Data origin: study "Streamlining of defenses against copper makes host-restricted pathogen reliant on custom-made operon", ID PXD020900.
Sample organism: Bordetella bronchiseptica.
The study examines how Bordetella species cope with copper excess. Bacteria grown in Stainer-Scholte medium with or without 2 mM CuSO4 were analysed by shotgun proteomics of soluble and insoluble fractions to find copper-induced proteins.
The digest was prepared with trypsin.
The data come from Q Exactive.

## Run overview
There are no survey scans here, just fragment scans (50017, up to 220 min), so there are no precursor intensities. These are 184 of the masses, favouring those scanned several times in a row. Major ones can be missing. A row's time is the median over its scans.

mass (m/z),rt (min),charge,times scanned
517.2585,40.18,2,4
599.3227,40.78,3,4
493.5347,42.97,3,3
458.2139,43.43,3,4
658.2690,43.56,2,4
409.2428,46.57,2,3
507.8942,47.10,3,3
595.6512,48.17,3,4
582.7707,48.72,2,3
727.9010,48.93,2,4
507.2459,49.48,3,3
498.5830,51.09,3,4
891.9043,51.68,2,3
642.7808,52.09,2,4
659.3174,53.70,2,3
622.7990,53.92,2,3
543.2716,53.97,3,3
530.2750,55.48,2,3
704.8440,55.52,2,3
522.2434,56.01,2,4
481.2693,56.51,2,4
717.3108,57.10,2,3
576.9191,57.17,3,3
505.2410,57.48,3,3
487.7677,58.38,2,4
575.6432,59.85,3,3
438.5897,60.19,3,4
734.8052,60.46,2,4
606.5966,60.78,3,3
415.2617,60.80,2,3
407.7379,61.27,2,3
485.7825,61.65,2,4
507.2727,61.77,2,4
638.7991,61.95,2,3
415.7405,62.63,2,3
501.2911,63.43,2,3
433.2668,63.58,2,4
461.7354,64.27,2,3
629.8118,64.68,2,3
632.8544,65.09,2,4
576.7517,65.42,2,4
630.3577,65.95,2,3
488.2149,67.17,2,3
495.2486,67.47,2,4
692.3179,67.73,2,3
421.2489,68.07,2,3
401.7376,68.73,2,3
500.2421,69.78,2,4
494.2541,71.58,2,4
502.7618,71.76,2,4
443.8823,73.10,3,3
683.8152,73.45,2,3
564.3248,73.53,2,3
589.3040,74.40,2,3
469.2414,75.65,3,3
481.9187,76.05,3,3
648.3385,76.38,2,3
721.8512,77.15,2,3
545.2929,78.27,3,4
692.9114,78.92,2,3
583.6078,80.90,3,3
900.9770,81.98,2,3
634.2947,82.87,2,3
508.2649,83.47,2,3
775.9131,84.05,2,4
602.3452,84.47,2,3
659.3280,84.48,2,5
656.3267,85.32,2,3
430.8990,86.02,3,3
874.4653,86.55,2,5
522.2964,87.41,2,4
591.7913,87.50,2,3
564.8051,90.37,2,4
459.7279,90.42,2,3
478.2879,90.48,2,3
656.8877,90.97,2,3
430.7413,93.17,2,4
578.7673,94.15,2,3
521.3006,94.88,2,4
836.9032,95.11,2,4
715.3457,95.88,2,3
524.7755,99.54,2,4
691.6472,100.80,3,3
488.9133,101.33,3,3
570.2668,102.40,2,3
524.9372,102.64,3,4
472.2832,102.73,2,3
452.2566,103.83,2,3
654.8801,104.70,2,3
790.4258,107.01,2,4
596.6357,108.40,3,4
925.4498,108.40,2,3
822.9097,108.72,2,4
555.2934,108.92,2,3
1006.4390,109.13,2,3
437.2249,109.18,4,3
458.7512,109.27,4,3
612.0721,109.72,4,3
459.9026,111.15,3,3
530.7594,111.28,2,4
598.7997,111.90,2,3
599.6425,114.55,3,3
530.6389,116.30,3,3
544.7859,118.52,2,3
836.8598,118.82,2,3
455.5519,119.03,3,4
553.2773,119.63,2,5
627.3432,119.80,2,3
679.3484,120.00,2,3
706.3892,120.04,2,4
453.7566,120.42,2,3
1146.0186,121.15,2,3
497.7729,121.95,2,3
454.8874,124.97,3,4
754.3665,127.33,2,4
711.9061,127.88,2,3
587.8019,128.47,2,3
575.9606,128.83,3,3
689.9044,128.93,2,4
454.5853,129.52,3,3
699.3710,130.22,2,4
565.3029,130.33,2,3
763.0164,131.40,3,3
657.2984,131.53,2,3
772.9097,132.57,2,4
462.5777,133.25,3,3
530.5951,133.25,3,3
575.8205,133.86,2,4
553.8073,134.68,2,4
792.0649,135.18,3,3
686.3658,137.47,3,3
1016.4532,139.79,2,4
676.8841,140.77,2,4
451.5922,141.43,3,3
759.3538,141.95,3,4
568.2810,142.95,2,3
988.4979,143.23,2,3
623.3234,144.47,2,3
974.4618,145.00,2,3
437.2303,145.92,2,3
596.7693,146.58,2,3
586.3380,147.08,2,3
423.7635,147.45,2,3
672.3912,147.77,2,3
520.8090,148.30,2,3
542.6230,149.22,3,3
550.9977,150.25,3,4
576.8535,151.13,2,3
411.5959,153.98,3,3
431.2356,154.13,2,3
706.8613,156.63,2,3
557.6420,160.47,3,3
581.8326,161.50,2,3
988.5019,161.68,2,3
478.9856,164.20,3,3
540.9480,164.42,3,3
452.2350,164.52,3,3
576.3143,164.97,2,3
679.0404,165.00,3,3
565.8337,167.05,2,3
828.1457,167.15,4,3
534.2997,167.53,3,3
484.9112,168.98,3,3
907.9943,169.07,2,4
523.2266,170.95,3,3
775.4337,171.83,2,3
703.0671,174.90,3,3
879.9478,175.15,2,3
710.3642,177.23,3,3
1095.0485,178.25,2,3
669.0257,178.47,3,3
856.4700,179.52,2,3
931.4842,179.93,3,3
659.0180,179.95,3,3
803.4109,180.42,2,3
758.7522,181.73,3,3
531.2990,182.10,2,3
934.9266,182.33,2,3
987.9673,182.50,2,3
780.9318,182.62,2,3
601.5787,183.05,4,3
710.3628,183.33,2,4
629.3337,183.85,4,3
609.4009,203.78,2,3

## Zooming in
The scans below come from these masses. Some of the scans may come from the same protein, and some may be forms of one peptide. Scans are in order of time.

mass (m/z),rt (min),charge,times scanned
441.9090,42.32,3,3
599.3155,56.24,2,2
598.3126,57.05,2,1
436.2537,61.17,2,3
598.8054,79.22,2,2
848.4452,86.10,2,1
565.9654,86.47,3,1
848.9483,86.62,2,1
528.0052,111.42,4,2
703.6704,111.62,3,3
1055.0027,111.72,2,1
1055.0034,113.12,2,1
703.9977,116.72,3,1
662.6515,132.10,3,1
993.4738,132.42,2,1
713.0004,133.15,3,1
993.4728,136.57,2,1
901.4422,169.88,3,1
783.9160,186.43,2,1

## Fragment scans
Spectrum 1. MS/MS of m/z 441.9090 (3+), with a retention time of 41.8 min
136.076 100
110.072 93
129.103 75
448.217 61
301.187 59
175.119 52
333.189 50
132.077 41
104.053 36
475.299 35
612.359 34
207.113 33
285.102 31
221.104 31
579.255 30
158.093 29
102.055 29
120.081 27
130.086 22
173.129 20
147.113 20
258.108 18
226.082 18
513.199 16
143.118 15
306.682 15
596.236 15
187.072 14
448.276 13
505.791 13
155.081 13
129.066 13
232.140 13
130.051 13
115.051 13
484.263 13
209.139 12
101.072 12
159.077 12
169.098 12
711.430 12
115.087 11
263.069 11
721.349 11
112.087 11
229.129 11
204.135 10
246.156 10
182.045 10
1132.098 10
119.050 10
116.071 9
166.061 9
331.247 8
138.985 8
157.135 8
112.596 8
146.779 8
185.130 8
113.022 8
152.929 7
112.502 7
Peptide candidates:
- NQADALVHATRK: secure
From: Chaperone protein DnaK (dnaK, Q7WGI4)
Interpreted peaks: [(101.07, "imm. Q"), (110.07, "imm. H"), (112.09, "imm. R-NH3"), (129.10, "y1-H2O"), (130.09, "y1-NH3"), (147.11, "y1"), (226.08, "b2-NH3"), (306.68, "y5++"), (448.28, "y8++"), (475.30, "y4"), (505.79, "y9++"), (612.36, "y5"), (711.43, "y6")]
Probably mixed in: M(ox)HPMTEMDSAR (3+, m/z 441.18): y1 175.12, y2 246.16, b2 285.10, y3 333.19, y4 448.22, b4 513.20, y5 579.26

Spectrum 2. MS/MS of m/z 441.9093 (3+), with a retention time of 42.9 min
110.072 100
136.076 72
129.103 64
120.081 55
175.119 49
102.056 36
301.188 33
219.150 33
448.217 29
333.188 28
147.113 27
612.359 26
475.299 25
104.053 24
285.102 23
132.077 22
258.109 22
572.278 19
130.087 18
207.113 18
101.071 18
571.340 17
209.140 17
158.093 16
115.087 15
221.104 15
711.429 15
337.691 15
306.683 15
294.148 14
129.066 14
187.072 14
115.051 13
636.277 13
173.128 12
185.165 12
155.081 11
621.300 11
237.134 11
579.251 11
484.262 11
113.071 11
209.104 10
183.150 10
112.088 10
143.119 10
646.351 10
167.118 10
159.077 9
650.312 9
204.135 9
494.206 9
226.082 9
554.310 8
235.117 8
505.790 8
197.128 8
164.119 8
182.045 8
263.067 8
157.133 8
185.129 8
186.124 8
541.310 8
The same precursor as scan 1. Shared peaks include scan 1's y1, y4, y5, y5++, y6 and y9++.
Peptide candidates:
- NQADALVHATRK: secure
From: Chaperone protein DnaK (dnaK, Q7WGI4)
Interpreted peaks: [(101.07, "imm. Q"), (110.07, "imm. H"), (112.09, "imm. R-NH3"), (129.10, "y1-H2O"), (130.09, "y1-NH3"), (147.11, "y1"), (226.08, "b2-NH3"), (258.11, "int(ADA)"), (306.68, "y5++"), (475.30, "y4"), (505.79, "y9++"), (541.31, "y10++"), (612.36, "y5"), (711.43, "y6")]

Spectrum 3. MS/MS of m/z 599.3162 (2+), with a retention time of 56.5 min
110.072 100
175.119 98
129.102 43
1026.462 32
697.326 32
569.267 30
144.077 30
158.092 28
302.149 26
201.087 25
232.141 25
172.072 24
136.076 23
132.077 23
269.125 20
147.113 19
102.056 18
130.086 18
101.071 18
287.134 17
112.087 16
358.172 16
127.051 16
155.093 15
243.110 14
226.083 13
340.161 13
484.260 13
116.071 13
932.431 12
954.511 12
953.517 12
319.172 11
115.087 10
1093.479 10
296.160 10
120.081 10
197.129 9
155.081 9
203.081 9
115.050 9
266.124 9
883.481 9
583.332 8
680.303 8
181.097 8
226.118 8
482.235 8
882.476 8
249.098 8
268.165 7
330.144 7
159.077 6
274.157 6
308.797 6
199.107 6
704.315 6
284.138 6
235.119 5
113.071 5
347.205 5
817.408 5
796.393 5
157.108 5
Peptide candidates:
- NQADALVHATR with an M+2 precursor: secure
From: Chaperone protein DnaK (dnaK, Q7WGI4)
Interpreted peaks: [(101.07, "imm. Q"), (110.07, "imm. H"), (112.09, "imm. R-NH3"), (157.11, "y1-H2O"), (158.09, "y1-NH3"), (175.12, "y1"), (226.08, "b2-NH3"), (243.11, "b2"), (347.21, "y3"), (484.26, "y4"), (583.33, "y5"), (882.48, "y8"), (883.48, "y8 13C"), (953.52, "y9"), (954.51, "y9 13C")]

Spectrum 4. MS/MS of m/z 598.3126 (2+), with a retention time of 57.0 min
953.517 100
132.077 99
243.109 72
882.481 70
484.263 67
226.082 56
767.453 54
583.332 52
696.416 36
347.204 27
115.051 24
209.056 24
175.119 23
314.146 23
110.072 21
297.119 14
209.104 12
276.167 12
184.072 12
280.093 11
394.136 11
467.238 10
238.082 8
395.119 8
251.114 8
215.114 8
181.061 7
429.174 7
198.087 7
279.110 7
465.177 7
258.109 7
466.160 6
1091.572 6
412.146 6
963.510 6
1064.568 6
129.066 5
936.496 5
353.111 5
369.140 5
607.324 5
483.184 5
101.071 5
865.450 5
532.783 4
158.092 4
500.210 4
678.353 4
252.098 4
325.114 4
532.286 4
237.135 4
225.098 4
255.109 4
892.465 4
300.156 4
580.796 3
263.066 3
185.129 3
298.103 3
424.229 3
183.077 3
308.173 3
Relative to scan 1, the neutral mass is about 128.09 Da lighter. Moved by the same mass: scan 1's y4 to 347.20 (y3 here), y5 to 484.26 (y4 here), y6 to 583.33 (y5 here).
Peptide candidates:
- NQADALVHATR: secure
From: Chaperone protein DnaK (dnaK, Q7WGI4)
Interpreted peaks: [(101.07, "imm. Q"), (110.07, "imm. H"), (158.09, "y1-NH3"), (175.12, "y1"), (185.13, "int(AL)"), (209.10, "int(HA)"), (215.11, "a2"), (225.10, "b2-H2O"), (226.08, "b2-NH3"), (237.14, "int(VH)"), (243.11, "b2"), (258.11, "int(ADA)"), (276.17, "y2"), (297.12, "b3-NH3"), (300.16, "int(DAL)"), (308.17, "int(VHA)"), (314.15, "b3"), (347.20, "y3"), (412.15, "b4-NH3"), (429.17, "b4"), (467.24, "y4-NH3"), (483.18, "b5-NH3"), (484.26, "y4"), (500.21, "b5"), (532.29, "y10-H2O++"), (532.78, "y10-NH3++"), (583.33, "y5"), (696.42, "y6"), (767.45, "y7"), (865.45, "y8-NH3"), (882.48, "y8"), (936.50, "y9-NH3"), (953.52, "y9")]

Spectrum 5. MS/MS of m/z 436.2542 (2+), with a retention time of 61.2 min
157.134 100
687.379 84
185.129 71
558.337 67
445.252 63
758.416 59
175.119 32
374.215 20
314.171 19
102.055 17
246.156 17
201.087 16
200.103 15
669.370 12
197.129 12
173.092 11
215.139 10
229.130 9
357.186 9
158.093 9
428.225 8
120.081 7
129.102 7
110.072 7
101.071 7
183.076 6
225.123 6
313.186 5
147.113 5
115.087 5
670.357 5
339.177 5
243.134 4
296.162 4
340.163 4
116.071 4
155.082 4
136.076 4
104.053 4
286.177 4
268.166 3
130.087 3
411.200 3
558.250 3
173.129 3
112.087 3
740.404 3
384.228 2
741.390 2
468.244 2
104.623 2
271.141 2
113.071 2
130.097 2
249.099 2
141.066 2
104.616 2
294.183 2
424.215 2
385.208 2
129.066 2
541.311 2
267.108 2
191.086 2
Peptide candidates:
- LAELAQAR: secure
From: Chaperone protein DnaK (dnaK, Q7WGI4)
Interpreted peaks: [(101.07, "imm. Q"), (102.06, "imm. E"), (112.09, "imm. R-NH3"), (157.13, "a2"), (158.09, "y1-NH3"), (173.09, "int(AE-CO)"), (175.12, "y1"), (183.08, "int(AE-H2O)"), (185.13, "b2"), (200.10, "int(AQ)"), (201.09, "int(AE)"), (215.14, "int(EL-CO)"), (225.12, "int(EL-H2O)"), (229.13, "y2-NH3"), (243.13, "int(EL)"), (246.16, "y2"), (271.14, "int(AQA)"), (286.18, "a3"), (296.16, "b3-H2O"), (313.19, "int(LAQ)"), (314.17, "b3"), (357.19, "y3-NH3"), (374.22, "y3"), (385.21, "int(AELA)"), (428.23, "y4-NH3"), (445.25, "y4"), (541.31, "y5-NH3"), (558.34, "y5"), (669.37, "y6-H2O"), (670.36, "y6-NH3"), (687.38, "y6"), (740.40, "y7-H2O"), (741.39, "y7-NH3"), (758.42, "y7")]

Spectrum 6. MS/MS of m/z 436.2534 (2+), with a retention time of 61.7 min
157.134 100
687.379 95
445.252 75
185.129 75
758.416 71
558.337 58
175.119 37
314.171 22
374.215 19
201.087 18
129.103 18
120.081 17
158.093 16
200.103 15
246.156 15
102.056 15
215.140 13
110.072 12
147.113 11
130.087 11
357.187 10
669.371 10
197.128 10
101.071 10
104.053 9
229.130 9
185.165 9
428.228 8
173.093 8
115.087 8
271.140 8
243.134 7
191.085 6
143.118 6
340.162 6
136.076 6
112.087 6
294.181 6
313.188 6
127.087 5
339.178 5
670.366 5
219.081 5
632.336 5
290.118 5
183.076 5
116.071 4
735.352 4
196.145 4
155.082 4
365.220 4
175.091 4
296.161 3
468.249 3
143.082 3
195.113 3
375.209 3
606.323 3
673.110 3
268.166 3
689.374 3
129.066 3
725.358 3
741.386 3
The same precursor as scan 5. The peaks in common include that scan's b3, y1, y2, y3, y4, y5, y6 and y7.
Peptide candidates:
- LAELAQAR: secure
From: Chaperone protein DnaK (dnaK, Q7WGI4)
Interpreted peaks: [(101.07, "imm. Q"), (102.06, "imm. E"), (112.09, "imm. R-NH3"), (157.13, "a2"), (158.09, "y1-NH3"), (173.09, "int(AE-CO)"), (175.12, "y1"), (183.08, "int(AE-H2O)"), (185.13, "b2"), (200.10, "int(AQ)"), (201.09, "int(AE)"), (215.14, "int(EL-CO)"), (229.13, "y2-NH3"), (243.13, "int(EL)"), (246.16, "y2"), (271.14, "int(AQA)"), (296.16, "b3-H2O"), (313.19, "int(LAQ)"), (314.17, "b3"), (357.19, "y3-NH3"), (374.22, "y3"), (428.23, "y4-NH3"), (445.25, "y4"), (558.34, "y5"), (669.37, "y6-H2O"), (687.38, "y6"), (741.39, "y7-NH3"), (758.42, "y7")]

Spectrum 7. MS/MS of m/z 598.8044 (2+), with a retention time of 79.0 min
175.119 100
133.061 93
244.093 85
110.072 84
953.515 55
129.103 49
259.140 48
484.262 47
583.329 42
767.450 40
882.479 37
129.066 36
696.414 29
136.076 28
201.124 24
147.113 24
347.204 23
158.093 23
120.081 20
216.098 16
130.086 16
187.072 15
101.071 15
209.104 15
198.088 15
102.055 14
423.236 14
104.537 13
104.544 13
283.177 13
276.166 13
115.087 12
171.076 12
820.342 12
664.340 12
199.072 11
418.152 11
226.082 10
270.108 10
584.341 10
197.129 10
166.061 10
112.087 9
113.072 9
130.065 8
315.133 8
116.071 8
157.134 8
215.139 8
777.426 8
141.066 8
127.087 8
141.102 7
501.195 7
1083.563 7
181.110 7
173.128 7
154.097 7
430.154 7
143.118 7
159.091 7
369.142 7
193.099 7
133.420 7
Relative to scan 4, this peptide measures about 0.98 Da heavier. The peaks in common include that scan's y2, y3, y4, y5, y6, y7, y8 and y9. Shifted by that mass: that scan's b2 to 244.09, b3 to 315.13, b4 to 430.15, b5 to 501.20.
Peptide candidates:
- N(deam)QADALVHATR: uncertain
- NQ(deam)ADALVHATR: uncertain
These differ only in where the modification sits.
From: Chaperone protein DnaK (dnaK, Q7WGI4)
Interpreted peaks for the leading candidate: [(101.07, "imm. Q"), (110.07, "imm. H"), (112.09, "imm. R-NH3"), (158.09, "y1-NH3"), (175.12, "y1"), (181.11, "int(HA-CO)"), (187.07, "int(AD)"), (209.10, "int(HA)"), (216.10, "a2"), (226.08, "b2-H2O"), (244.09, "b2"), (259.14, "y2-NH3"), (276.17, "y2"), (315.13, "b3"), (347.20, "y3"), (430.15, "b4"), (484.26, "y4"), (501.20, "b5"), (583.33, "y5"), (696.41, "y6"), (767.45, "y7"), (882.48, "y8"), (953.52, "y9")]

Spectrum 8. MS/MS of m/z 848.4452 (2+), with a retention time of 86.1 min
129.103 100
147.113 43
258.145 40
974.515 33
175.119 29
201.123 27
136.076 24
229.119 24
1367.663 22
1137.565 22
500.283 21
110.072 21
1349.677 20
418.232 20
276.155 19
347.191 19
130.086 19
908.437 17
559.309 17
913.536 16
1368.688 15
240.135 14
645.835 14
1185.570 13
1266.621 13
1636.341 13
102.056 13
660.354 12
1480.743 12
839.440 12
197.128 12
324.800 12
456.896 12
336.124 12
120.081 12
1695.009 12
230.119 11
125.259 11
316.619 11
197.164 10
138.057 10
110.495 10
Peptide candidates:
- KSLTEYGEKLEAAEK: secure
From: Chaperone protein DnaK (dnaK, Q7WGI4)
Interpreted peaks: [(102.06, "imm. E"), (129.10, "y1-H2O"), (130.09, "y1-NH3"), (136.08, "imm. Y"), (147.11, "y1"), (201.12, "int(SL)"), (258.15, "y2-H2O"), (276.16, "y2"), (347.19, "y3"), (418.23, "y4"), (559.31, "b5"), (660.35, "y6"), (839.44, "precursor-H2O++"), (908.44, "b8"), (974.52, "y9"), (1137.57, "y10"), (1266.62, "y11"), (1349.68, "b12"), (1367.66, "y12"), (1480.74, "y13")]

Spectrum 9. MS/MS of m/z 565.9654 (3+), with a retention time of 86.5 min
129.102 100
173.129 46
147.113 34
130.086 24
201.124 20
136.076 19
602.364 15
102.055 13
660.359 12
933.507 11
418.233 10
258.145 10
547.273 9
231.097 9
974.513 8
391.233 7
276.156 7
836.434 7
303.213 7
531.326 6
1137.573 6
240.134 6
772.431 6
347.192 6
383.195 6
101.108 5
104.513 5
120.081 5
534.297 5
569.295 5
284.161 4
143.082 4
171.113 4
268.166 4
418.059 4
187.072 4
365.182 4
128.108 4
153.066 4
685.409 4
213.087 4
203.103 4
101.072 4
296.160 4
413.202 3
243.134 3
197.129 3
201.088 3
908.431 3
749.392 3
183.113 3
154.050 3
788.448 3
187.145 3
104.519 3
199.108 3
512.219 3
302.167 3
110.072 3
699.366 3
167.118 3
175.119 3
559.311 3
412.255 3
Same neutral mass as scan 8, at another charge and at about the same time. Shared peaks include scan 8's b8, y1, y2, y3, y4, y6, y9 and y10.
Peptide candidates:
- KSLTEYGEKLEAAEK: secure
From: Chaperone protein DnaK (dnaK, Q7WGI4)
Interpreted peaks: [(101.11, "a1"), (102.06, "imm. E"), (129.10, "y1-H2O"), (130.09, "y1-NH3"), (136.08, "imm. Y"), (147.11, "y1"), (199.11, "b2-NH3"), (258.15, "y2-H2O"), (276.16, "y2"), (347.19, "y3"), (412.26, "b4-H2O"), (418.23, "y4"), (547.27, "y5"), (559.31, "b5"), (569.30, "y10++"), (660.36, "y6"), (788.45, "y7"), (908.43, "b8"), (974.51, "y9"), (1137.57, "y10")]

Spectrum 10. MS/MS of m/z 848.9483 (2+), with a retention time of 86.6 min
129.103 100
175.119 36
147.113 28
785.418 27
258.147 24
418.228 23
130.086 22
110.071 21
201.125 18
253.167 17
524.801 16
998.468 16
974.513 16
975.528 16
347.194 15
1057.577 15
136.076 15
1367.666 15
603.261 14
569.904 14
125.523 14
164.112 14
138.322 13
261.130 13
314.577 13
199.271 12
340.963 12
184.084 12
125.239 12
Peptide candidates:
- KSLTEYGEKLEAAEK with an M+1 precursor: probable
From: Chaperone protein DnaK (dnaK, Q7WGI4)
Interpreted peaks: [(129.10, "y1-H2O"), (130.09, "y1-NH3"), (136.08, "imm. Y"), (147.11, "y1"), (258.15, "y2-H2O"), (347.19, "y3"), (418.23, "y4"), (974.51, "y9"), (1367.67, "y12")]

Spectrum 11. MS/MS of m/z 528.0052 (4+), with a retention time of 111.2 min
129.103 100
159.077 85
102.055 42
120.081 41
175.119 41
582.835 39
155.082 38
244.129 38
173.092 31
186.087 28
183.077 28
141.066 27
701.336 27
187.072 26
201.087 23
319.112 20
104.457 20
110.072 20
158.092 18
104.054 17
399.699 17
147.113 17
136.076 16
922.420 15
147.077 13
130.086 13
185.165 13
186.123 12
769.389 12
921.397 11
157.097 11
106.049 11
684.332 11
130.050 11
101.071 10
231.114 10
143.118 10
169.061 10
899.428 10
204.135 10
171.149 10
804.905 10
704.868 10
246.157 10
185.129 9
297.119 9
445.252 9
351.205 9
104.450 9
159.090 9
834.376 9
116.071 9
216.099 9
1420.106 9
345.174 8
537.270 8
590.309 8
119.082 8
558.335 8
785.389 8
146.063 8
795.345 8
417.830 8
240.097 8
Relative to scan 5, the neutral mass is about 1237.50 Da heavier. Shared peaks include scan 5's y1, y2, y4 and y5.
Peptide candidates:
- DAEANAEEDHRLAELAQAR: secure
From: Chaperone protein DnaK (dnaK, Q7WGI4)
Interpreted peaks: [(101.07, "imm. Q"), (102.06, "imm. E"), (110.07, "imm. H"), (158.09, "y1-NH3"), (159.08, "a2"), (169.06, "b2-H2O"), (175.12, "y1"), (187.07, "b2"), (246.16, "y2"), (445.25, "y4"), (558.34, "y5"), (582.84, "y10++"), (704.87, "y12++"), (769.39, "y13++"), (804.91, "y14++")]

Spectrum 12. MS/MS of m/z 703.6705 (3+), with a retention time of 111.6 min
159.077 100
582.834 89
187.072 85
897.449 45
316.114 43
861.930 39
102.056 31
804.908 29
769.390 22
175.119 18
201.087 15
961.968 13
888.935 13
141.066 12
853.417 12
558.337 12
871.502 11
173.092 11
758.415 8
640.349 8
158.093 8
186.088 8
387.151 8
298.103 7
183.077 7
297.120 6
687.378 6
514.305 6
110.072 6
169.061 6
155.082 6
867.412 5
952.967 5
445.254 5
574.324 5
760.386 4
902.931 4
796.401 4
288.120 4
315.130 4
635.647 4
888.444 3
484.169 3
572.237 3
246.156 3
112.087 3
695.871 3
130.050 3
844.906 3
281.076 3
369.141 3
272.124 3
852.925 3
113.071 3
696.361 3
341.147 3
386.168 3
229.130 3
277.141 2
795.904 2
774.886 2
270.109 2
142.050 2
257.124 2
The same neutral mass as scan 11, at another charge and at about the same time. Shared peaks include that scan's b2, y1, y2, y4, y5, y10++, y13++ and y14++.
Peptide candidates:
- DAEANAEEDHRLAELAQAR: secure
From: Chaperone protein DnaK (dnaK, Q7WGI4)
Interpreted peaks: [(102.06, "imm. E"), (110.07, "imm. H"), (112.09, "imm. R-NH3"), (158.09, "y1-NH3"), (159.08, "a2"), (169.06, "b2-H2O"), (173.09, "int(AE-CO)"), (175.12, "y1"), (183.08, "int(AE-H2O)"), (186.09, "int(AN)"), (187.07, "b2"), (201.09, "int(AE)"), (229.13, "y2-NH3"), (246.16, "y2"), (257.12, "int(ANA)"), (272.12, "int(AEA)"), (288.12, "a3"), (297.12, "int(EAN-H2O)"), (298.10, "b3-H2O"), (315.13, "int(EAN)"), (316.11, "b3"), (369.14, "b4-H2O"), (386.17, "int(AEAN)"), (387.15, "b4"), (445.25, "y4"), (484.17, "b5-NH3"), (514.31, "y9++"), (558.34, "y5"), (572.24, "b6"), (574.32, "y10-NH3++"), (582.83, "y10++"), (640.35, "y11++"), (687.38, "y6"), (696.36, "y12-NH3++"), (758.42, "y7"), (760.39, "y13-H2O++"), (769.39, "y13++"), (795.90, "y14-H2O++"), (796.40, "y14-NH3++"), (804.91, "y14++"), (852.93, "y15-H2O++"), (853.42, "y15-NH3++"), (861.93, "y15++"), (871.50, "y8"), (888.44, "y16-H2O++"), (888.94, "y16-NH3++"), (897.45, "y16++"), (952.97, "y17-H2O++"), (961.97, "y17++")]

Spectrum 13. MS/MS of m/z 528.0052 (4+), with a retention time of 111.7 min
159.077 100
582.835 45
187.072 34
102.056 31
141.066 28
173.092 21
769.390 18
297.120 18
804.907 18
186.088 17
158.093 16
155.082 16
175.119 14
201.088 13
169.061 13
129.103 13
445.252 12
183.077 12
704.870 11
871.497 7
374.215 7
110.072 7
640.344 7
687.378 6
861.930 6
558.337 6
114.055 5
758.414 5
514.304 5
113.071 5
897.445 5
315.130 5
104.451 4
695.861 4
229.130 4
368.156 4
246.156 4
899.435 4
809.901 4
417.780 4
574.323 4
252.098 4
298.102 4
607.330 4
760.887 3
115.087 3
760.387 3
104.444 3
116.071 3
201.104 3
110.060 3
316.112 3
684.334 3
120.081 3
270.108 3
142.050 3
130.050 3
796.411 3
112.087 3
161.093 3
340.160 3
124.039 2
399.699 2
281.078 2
Same precursor as scan 11. Shared peaks include that scan's y1, y2, y4, y5, y10++, y12++, y13++ and y14++.
Peptide candidates:
- DAEANAEEDHRLAELAQAR: secure
From: Chaperone protein DnaK (dnaK, Q7WGI4)
Interpreted peaks: [(102.06, "imm. E"), (110.07, "imm. H"), (112.09, "imm. R-NH3"), (158.09, "y1-NH3"), (159.08, "a2"), (169.06, "b2-H2O"), (173.09, "int(AE-CO)"), (175.12, "y1"), (183.08, "int(AE-H2O)"), (186.09, "int(AN)"), (187.07, "b2"), (201.09, "int(AE)"), (229.13, "y2-NH3"), (246.16, "y2"), (297.12, "int(EAN-H2O)"), (298.10, "b3-H2O"), (315.13, "int(EAN)"), (316.11, "b3"), (374.22, "y3"), (445.25, "y4"), (514.30, "y9++"), (558.34, "y5"), (574.32, "y10-NH3++"), (582.84, "y10++"), (640.34, "y11++"), (687.38, "y6"), (695.86, "y12-H2O++"), (704.87, "y12++"), (758.41, "y7"), (760.39, "y13-H2O++"), (760.89, "y13-H2O++ 13C"), (769.39, "y13++"), (804.91, "y14++"), (861.93, "y15++"), (871.50, "y8"), (897.45, "y16++")]

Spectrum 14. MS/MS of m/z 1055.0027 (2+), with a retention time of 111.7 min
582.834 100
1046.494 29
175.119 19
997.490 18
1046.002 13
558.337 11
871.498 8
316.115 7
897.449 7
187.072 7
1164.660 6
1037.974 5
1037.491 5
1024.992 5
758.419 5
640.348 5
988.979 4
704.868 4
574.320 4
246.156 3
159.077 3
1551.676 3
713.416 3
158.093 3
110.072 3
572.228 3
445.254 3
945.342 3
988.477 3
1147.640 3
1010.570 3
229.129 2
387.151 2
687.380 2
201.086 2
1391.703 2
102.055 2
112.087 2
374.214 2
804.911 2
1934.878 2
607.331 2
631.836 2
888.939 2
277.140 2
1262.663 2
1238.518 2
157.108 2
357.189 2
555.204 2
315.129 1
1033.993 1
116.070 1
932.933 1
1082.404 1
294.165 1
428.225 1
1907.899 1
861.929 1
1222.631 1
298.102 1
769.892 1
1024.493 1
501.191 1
Same neutral mass as scan 11, in a different charge state. The peaks in common include scan 11's b2, y1, y2, y4, y5, y10++, y12++ and y14++.
Peptide candidates:
- DAEANAEEDHRLAELAQAR: secure
From: Chaperone protein DnaK (dnaK, Q7WGI4)
Interpreted peaks: [(102.06, "imm. E"), (110.07, "imm. H"), (112.09, "imm. R-NH3"), (157.11, "y1-H2O"), (158.09, "y1-NH3"), (159.08, "a2"), (175.12, "y1"), (187.07, "b2"), (201.09, "int(AE)"), (229.13, "y2-NH3"), (246.16, "y2"), (294.17, "int(HR)"), (298.10, "b3-H2O"), (315.13, "int(EAN)"), (316.12, "b3"), (357.19, "y3-NH3"), (374.21, "y3"), (387.15, "b4"), (428.23, "y4-NH3"), (445.25, "y4"), (501.19, "b5"), (555.20, "b6-NH3"), (558.34, "y5"), (572.23, "b6"), (574.32, "y10-NH3++"), (582.83, "y10++"), (631.84, "y11-NH3++"), (640.35, "y11++"), (687.38, "y6"), (704.87, "y12++"), (758.42, "y7"), (804.91, "y14++"), (861.93, "y15++"), (871.50, "y8"), (888.94, "y16-NH3++"), (897.45, "y16++"), (945.34, "b9"), (988.48, "y18-H2O++"), (988.98, "y18-NH3++"), (997.49, "y18++"), (1010.57, "y9-NH3"), (1046.00, "precursor-H2O++"), (1046.49, "precursor-NH3++"), (1082.40, "b10"), (1147.64, "y10-NH3"), (1164.66, "y10"), (1238.52, "b11"), (1262.66, "y11-NH3"), (1391.70, "y12-NH3"), (1551.68, "b14"), (1934.88, "b18")]

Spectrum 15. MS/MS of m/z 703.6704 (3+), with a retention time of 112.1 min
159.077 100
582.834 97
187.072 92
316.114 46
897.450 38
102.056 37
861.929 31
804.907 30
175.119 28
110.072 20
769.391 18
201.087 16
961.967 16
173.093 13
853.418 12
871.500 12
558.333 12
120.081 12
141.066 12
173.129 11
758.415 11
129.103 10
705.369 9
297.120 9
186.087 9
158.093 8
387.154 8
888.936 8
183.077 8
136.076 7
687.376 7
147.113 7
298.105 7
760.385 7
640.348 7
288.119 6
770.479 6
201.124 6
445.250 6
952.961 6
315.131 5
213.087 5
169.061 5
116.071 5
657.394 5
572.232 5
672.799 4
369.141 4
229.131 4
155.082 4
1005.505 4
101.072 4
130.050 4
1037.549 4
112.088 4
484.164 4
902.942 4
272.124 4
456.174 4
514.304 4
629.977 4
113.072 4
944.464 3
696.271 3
The same precursor as scan 12. The peaks in common include that scan's y9++, y10++, y11++, y13++, y14++, y15++, y16++ and y17++.
Peptide candidates:
- DAEANAEEDHRLAELAQAR: secure
From: Chaperone protein DnaK (dnaK, Q7WGI4)
Interpreted peaks: [(101.07, "imm. Q"), (102.06, "imm. E"), (110.07, "imm. H"), (112.09, "imm. R-NH3"), (158.09, "y1-NH3"), (159.08, "a2"), (169.06, "b2-H2O"), (173.09, "int(AE-CO)"), (175.12, "y1"), (183.08, "int(AE-H2O)"), (186.09, "int(AN)"), (187.07, "b2"), (201.09, "int(AE)"), (229.13, "y2-NH3"), (272.12, "int(AEA)"), (288.12, "a3"), (297.12, "int(EAN-H2O)"), (298.11, "b3-H2O"), (315.13, "int(EAN)"), (316.11, "b3"), (369.14, "b4-H2O"), (387.15, "b4"), (445.25, "y4"), (484.16, "b5-NH3"), (514.30, "y9++"), (558.33, "y5"), (572.23, "b6"), (582.83, "y10++"), (640.35, "y11++"), (687.38, "y6"), (758.42, "y7"), (760.39, "y13-H2O++"), (769.39, "y13++"), (804.91, "y14++"), (853.42, "y15-NH3++"), (861.93, "y15++"), (871.50, "y8"), (888.94, "y16-NH3++"), (897.45, "y16++"), (952.96, "y17-H2O++"), (961.97, "y17++")]

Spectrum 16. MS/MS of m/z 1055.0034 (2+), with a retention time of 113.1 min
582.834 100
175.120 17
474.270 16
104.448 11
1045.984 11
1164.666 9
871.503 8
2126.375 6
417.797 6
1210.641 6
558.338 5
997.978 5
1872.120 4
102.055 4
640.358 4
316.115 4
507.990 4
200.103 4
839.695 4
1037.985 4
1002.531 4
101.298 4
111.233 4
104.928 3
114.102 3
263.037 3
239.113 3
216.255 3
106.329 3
The same neutral mass as scan 11, at another charge, but 2 min later. Shared peaks include scan 11's y1, y5 and y10++.
Peptide candidates:
- DAEANAEEDHRLAELAQAR: probable
From: Chaperone protein DnaK (dnaK, Q7WGI4)
Interpreted peaks: [(102.06, "imm. E"), (175.12, "y1"), (200.10, "int(AQ)"), (316.12, "b3"), (558.34, "y5"), (582.83, "y10++"), (871.50, "y8"), (1164.67, "y10")]

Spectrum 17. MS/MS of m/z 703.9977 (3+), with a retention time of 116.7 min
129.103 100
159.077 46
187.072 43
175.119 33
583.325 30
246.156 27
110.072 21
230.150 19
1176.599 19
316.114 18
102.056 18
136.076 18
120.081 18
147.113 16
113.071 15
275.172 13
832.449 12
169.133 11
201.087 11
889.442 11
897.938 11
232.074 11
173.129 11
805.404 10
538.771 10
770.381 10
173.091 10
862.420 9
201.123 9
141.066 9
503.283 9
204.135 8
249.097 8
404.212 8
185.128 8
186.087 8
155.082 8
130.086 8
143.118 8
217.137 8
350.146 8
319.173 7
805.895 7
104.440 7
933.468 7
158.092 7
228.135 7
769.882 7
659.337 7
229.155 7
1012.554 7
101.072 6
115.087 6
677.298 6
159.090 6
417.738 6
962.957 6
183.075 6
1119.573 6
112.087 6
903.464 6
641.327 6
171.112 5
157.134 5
Compared with scan 16, the neutral mass is about 0.98 Da heavier. Shared peaks include scan 16's b3 and y1. Shifted by that mass, divided by the ion's charge: scan 16's y10++ to 583.33.
Peptide candidates:
- DAEANAEEDHRLAELAQ(deam)AR: probable
From: Chaperone protein DnaK (dnaK, Q7WGI4)
Interpreted peaks: [(102.06, "imm. E"), (110.07, "imm. H"), (112.09, "imm. R-NH3"), (158.09, "y1-NH3"), (159.08, "a2"), (175.12, "y1"), (187.07, "b2"), (246.16, "y2"), (316.11, "b3"), (583.33, "y10++"), (769.88, "y13++"), (770.38, "y13++ 13C"), (805.40, "y14++"), (862.42, "y15++"), (897.94, "y16++")]

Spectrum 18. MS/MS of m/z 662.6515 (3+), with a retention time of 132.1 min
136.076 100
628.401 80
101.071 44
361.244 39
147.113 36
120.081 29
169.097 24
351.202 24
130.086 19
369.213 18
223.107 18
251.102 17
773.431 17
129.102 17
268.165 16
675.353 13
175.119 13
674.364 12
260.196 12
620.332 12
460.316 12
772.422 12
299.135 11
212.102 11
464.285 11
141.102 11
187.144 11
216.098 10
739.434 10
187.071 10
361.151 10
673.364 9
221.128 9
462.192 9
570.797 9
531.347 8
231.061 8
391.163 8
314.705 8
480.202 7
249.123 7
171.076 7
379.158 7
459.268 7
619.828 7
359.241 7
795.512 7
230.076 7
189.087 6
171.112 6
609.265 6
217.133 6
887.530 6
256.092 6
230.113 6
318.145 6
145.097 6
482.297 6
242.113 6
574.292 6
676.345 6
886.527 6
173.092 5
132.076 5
Peptide candidates:
- YSQTFSTADDNQPAVTIK: secure
From: Chaperone protein DnaK (dnaK, Q7WGI4)
Interpreted peaks: [(101.07, "imm. Q"), (120.08, "imm. F"), (129.10, "y1-H2O"), (130.09, "y1-NH3"), (136.08, "imm. Y"), (141.10, "int(PA-CO)"), (145.10, "int(TA-CO)"), (147.11, "y1"), (169.10, "int(PA)"), (171.08, "int(ST-H2O)"), (171.11, "int(AV)"), (173.09, "int(TA)"), (187.07, "int(AD)"), (189.09, "int(ST)"), (212.10, "int(QT-H2O)"), (216.10, "int(SQ)"), (221.13, "int(TF-CO)"), (223.11, "a2"), (230.08, "int(DN)"), (230.11, "int(QT)"), (231.06, "int(DD)"), (249.12, "int(TF)"), (251.10, "b2"), (260.20, "y2"), (268.17, "int(PAV)"), (314.71, "y6++"), (361.15, "b3-H2O"), (361.24, "y3"), (369.21, "int(PAVT)"), (379.16, "b3"), (460.32, "y4"), (482.30, "int(PAVTI)"), (531.35, "y5"), (609.27, "b5-H2O"), (628.40, "y6"), (739.43, "y7-NH3")]

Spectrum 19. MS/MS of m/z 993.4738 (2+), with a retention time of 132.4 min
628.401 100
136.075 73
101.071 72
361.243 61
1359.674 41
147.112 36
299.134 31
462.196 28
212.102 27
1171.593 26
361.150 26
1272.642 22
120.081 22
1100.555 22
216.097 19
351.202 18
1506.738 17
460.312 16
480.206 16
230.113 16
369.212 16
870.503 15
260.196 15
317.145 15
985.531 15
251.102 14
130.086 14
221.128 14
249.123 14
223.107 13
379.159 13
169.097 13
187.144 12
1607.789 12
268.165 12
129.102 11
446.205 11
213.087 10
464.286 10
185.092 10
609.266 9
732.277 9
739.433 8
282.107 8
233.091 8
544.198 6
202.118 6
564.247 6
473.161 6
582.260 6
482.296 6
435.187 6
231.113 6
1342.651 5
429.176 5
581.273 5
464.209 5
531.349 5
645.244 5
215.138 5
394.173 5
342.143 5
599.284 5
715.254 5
Same neutral mass as scan 18, at another charge and at about the same time. The peaks in common include scan 18's b2, b3, y1, y2, y3, y4, y5 and y6.
Peptide candidates:
- YSQTFSTADDNQPAVTIK: secure
From: Chaperone protein DnaK (dnaK, Q7WGI4)
Interpreted peaks: [(101.07, "imm. Q"), (120.08, "imm. F"), (129.10, "y1-H2O"), (130.09, "y1-NH3"), (136.08, "imm. Y"), (147.11, "y1"), (169.10, "int(PA)"), (187.14, "int(TI-CO)"), (202.12, "int(QT-CO)"), (212.10, "int(QT-H2O)"), (215.14, "int(TI)"), (216.10, "int(SQ)"), (221.13, "int(TF-CO)"), (223.11, "a2"), (230.11, "int(QT)"), (231.11, "int(TF-H2O)"), (233.09, "b2-H2O"), (249.12, "int(TF)"), (251.10, "b2"), (260.20, "y2"), (268.17, "int(PAV)"), (299.13, "int(SQT-H2O)"), (317.15, "int(SQT)"), (361.15, "b3-H2O"), (361.24, "y3"), (369.21, "int(PAVT)"), (379.16, "b3"), (460.31, "y4"), (462.20, "b4-H2O"), (473.16, "int(DDNQ)"), (480.21, "b4"), (482.30, "int(PAVTI)"), (531.35, "y5"), (609.27, "b5-H2O"), (628.40, "y6"), (739.43, "y7-NH3"), (870.50, "y8"), (985.53, "y9"), (1100.56, "y10"), (1171.59, "y11"), (1272.64, "y12"), (1342.65, "y13-NH3"), (1359.67, "y13"), (1506.74, "y14"), (1607.79, "y15")]

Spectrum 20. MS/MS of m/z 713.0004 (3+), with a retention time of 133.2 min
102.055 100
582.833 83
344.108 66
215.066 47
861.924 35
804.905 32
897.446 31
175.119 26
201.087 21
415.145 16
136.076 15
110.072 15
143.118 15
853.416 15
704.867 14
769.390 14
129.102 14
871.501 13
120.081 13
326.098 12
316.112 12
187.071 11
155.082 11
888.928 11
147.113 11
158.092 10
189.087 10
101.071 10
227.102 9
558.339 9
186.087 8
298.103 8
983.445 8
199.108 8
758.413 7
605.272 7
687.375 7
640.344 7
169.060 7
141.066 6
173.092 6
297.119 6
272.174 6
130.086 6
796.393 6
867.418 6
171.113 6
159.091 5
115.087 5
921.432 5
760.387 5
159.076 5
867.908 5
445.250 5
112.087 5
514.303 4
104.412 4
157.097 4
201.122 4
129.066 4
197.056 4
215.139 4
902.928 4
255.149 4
Relative to scan 16, this peptide measures about 27.99 Da heavier. Recurring here: scan 16's y1, y5, y8 and y10++. Moved by the same mass: that scan's b3 to 344.11.
Peptide candidates:
- (fo)-DAEANAEEDHRLAELAQAR: probable
From: Chaperone protein DnaK (dnaK, Q7WGI4)
Interpreted peaks: [(101.07, "imm. Q"), (102.06, "imm. E"), (110.07, "imm. H"), (112.09, "imm. R-NH3"), (158.09, "y1-NH3"), (173.09, "int(AE-CO)"), (175.12, "y1"), (186.09, "int(AN)"), (187.07, "a2"), (197.06, "b2-H2O"), (201.09, "int(AE)"), (215.07, "b2"), (316.11, "a3"), (326.10, "b3-H2O"), (344.11, "b3"), (415.15, "b4"), (445.25, "y4"), (514.30, "y9++"), (558.34, "y5"), (582.83, "y10++"), (640.34, "y11++"), (687.38, "y6"), (704.87, "y12++"), (758.41, "y7"), (760.39, "y13-H2O++"), (769.39, "y13++"), (796.39, "y14-NH3++"), (804.91, "y14++"), (853.42, "y15-NH3++"), (861.92, "y15++"), (871.50, "y8"), (888.93, "y16-NH3++"), (897.45, "y16++")]

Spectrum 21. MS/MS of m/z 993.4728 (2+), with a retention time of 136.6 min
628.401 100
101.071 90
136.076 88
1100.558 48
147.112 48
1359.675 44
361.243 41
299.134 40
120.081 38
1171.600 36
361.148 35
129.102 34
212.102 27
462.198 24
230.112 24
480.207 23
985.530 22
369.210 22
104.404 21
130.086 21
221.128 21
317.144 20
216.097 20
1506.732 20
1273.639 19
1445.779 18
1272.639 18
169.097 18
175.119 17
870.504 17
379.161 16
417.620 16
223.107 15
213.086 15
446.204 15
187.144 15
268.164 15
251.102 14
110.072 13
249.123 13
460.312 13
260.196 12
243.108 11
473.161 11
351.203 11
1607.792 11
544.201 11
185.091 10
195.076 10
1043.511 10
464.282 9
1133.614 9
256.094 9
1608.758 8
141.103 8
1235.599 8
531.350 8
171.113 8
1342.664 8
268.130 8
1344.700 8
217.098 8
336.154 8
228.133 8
The same neutral mass as scan 18, at another charge, but 4 min later. Shared peaks include scan 18's b2, b3, y1, y2, y3, y4, y5 and y6.
Peptide candidates:
- YSQTFSTADDNQPAVTIK: secure
From: Chaperone protein DnaK (dnaK, Q7WGI4)
Interpreted peaks: [(101.07, "imm. Q"), (120.08, "imm. F"), (129.10, "y1-H2O"), (130.09, "y1-NH3"), (136.08, "imm. Y"), (141.10, "int(PA-CO)"), (147.11, "y1"), (169.10, "int(PA)"), (171.11, "int(AV)"), (212.10, "int(QT-H2O)"), (216.10, "int(SQ)"), (221.13, "int(TF-CO)"), (223.11, "a2"), (230.11, "int(QT)"), (243.11, "int(NQ)"), (249.12, "int(TF)"), (251.10, "b2"), (260.20, "y2"), (268.16, "int(PAV)"), (299.13, "int(SQT-H2O)"), (317.14, "int(SQT)"), (336.15, "int(TFS)"), (361.15, "b3-H2O"), (361.24, "y3"), (369.21, "int(PAVT)"), (379.16, "b3"), (460.31, "y4"), (462.20, "b4-H2O"), (473.16, "int(DDNQ)"), (480.21, "b4"), (531.35, "y5"), (628.40, "y6"), (870.50, "y8"), (985.53, "y9"), (1100.56, "y10"), (1171.60, "y11"), (1272.64, "y12"), (1273.64, "y12 13C"), (1359.68, "y13"), (1506.73, "y14"), (1607.79, "y15")]

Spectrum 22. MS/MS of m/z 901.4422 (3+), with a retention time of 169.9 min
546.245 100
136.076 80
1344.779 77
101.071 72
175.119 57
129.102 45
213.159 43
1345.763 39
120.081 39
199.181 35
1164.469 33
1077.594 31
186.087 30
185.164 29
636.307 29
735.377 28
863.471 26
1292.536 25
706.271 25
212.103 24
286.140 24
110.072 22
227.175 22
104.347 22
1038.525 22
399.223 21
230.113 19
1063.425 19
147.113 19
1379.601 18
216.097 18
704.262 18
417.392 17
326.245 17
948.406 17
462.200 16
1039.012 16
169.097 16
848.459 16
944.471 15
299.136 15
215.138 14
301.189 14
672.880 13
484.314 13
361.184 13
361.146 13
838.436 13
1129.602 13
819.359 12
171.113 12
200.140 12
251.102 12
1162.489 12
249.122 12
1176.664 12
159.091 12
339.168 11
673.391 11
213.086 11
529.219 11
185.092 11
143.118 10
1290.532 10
Compared with scan 19, this peptide measures about 716.37 Da heavier. Shared peaks include that scan's b2. Moved by the same mass: that scan's y1 to 863.47 (y7 here), y3 to 1077.59 (y9 here), y4 to 1176.66 (y10 here), y6 to 1344.78 (y12 here).
Peptide candidates:
- YSQTFSTADDNQPAVTIKVFQGER: probable
From: Chaperone protein DnaK (dnaK, Q7WGI4)
Interpreted peaks: [(101.07, "imm. Q"), (120.08, "imm. F"), (136.08, "imm. Y"), (175.12, "y1"), (251.10, "b2"), (361.15, "b3-H2O"), (361.18, "y3"), (462.20, "b4-H2O"), (636.31, "y5"), (672.88, "y12++"), (735.38, "y6"), (863.47, "y7"), (944.47, "y17++"), (1038.53, "y19++"), (1077.59, "y9"), (1176.66, "y10"), (1344.78, "y12")]
Probably mixed in: LLDGLQTDELC(cam)PC(cam)NR (2+, m/z 902.41): b2 227.18, b4 399.22, y4 546.25, y5 706.27, y6 819.36, y7 948.41, y8 1063.43, y9 1164.47, y10 1292.54

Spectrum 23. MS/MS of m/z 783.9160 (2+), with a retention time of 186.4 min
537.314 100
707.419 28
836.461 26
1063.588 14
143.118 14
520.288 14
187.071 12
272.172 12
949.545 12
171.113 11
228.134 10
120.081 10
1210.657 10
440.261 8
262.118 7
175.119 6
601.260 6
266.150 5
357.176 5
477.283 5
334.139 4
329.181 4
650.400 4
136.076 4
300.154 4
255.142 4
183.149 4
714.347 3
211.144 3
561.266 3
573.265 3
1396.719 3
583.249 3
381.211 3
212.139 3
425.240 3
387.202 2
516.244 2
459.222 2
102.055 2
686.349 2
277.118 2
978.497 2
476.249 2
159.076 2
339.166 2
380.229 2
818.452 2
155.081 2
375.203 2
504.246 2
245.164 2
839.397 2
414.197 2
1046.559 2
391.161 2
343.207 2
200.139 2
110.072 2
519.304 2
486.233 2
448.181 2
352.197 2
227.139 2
Peptide candidates:
- GLGEFNLEGIPPAPR: secure
From: Chaperone protein DnaK (dnaK, Q7WGI4)
Interpreted peaks: [(102.06, "imm. E"), (120.08, "imm. F"), (143.12, "a2"), (159.08, "int(GE-CO)"), (171.11, "b2"), (175.12, "y1"), (183.15, "int(IP-CO)"), (187.07, "int(GE)"), (200.14, "a3"), (211.14, "int(IP)"), (228.13, "b3"), (255.14, "y2-NH3"), (262.12, "int(FN)"), (266.15, "int(PPA)"), (272.17, "y2"), (277.12, "int(EF)"), (300.15, "int(LGE)"), (329.18, "a4"), (334.14, "int(GEF)"), (339.17, "b4-H2O"), (343.21, "y3"), (357.18, "b4"), (375.20, "int(FNL)"), (391.16, "int(EFN)"), (414.20, "int(NLEG)"), (440.26, "y4"), (448.18, "int(GEFN)"), (476.25, "a5"), (486.23, "b5-H2O"), (504.25, "b5"), (520.29, "y5-NH3"), (537.31, "y5"), (601.26, "b6-NH3"), (650.40, "y6"), (707.42, "y7"), (714.35, "b7-NH3"), (818.45, "y8-H2O"), (836.46, "y8"), (949.55, "y9"), (1046.56, "y10-NH3"), (1063.59, "y10"), (1210.66, "y11"), (1396.72, "y13")]

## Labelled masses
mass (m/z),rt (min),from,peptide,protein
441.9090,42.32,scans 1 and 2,NQADALVHATRK,dnaK
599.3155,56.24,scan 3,NQADALVHATR with an M+2 precursor,dnaK
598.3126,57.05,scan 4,NQADALVHATR,dnaK
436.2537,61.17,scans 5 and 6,LAELAQAR,dnaK
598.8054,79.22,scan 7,N(deam)QADALVHATR (site uncertain),dnaK
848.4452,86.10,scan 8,KSLTEYGEKLEAAEK,dnaK
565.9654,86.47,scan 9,KSLTEYGEKLEAAEK,dnaK
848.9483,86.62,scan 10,KSLTEYGEKLEAAEK with an M+1 precursor,dnaK
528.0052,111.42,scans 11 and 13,DAEANAEEDHRLAELAQAR,dnaK
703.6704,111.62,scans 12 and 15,DAEANAEEDHRLAELAQAR,dnaK
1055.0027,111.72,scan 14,DAEANAEEDHRLAELAQAR,dnaK
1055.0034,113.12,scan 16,DAEANAEEDHRLAELAQAR,dnaK
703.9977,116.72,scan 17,DAEANAEEDHRLAELAQ(deam)AR,dnaK
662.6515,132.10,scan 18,YSQTFSTADDNQPAVTIK,dnaK
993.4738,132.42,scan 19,YSQTFSTADDNQPAVTIK,dnaK
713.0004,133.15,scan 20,(fo)-DAEANAEEDHRLAELAQAR,dnaK
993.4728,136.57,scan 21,YSQTFSTADDNQPAVTIK,dnaK
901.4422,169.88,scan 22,YSQTFSTADDNQPAVTIKVFQGER,dnaK
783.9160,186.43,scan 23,GLGEFNLEGIPPAPR,dnaK

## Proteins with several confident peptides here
- Scans 1, 2, 3, 4, 5, 6, 7, 8, 9, 10, 11, 12, 13, 14, 15, 16, 17, 18, 19, 20, 21, 22 and 23: 8 peptides of Chaperone protein DnaK (dnaK, Q7WGI4). These scans cover residues 423-446, 454-468 and 519-563 of its 641 residues.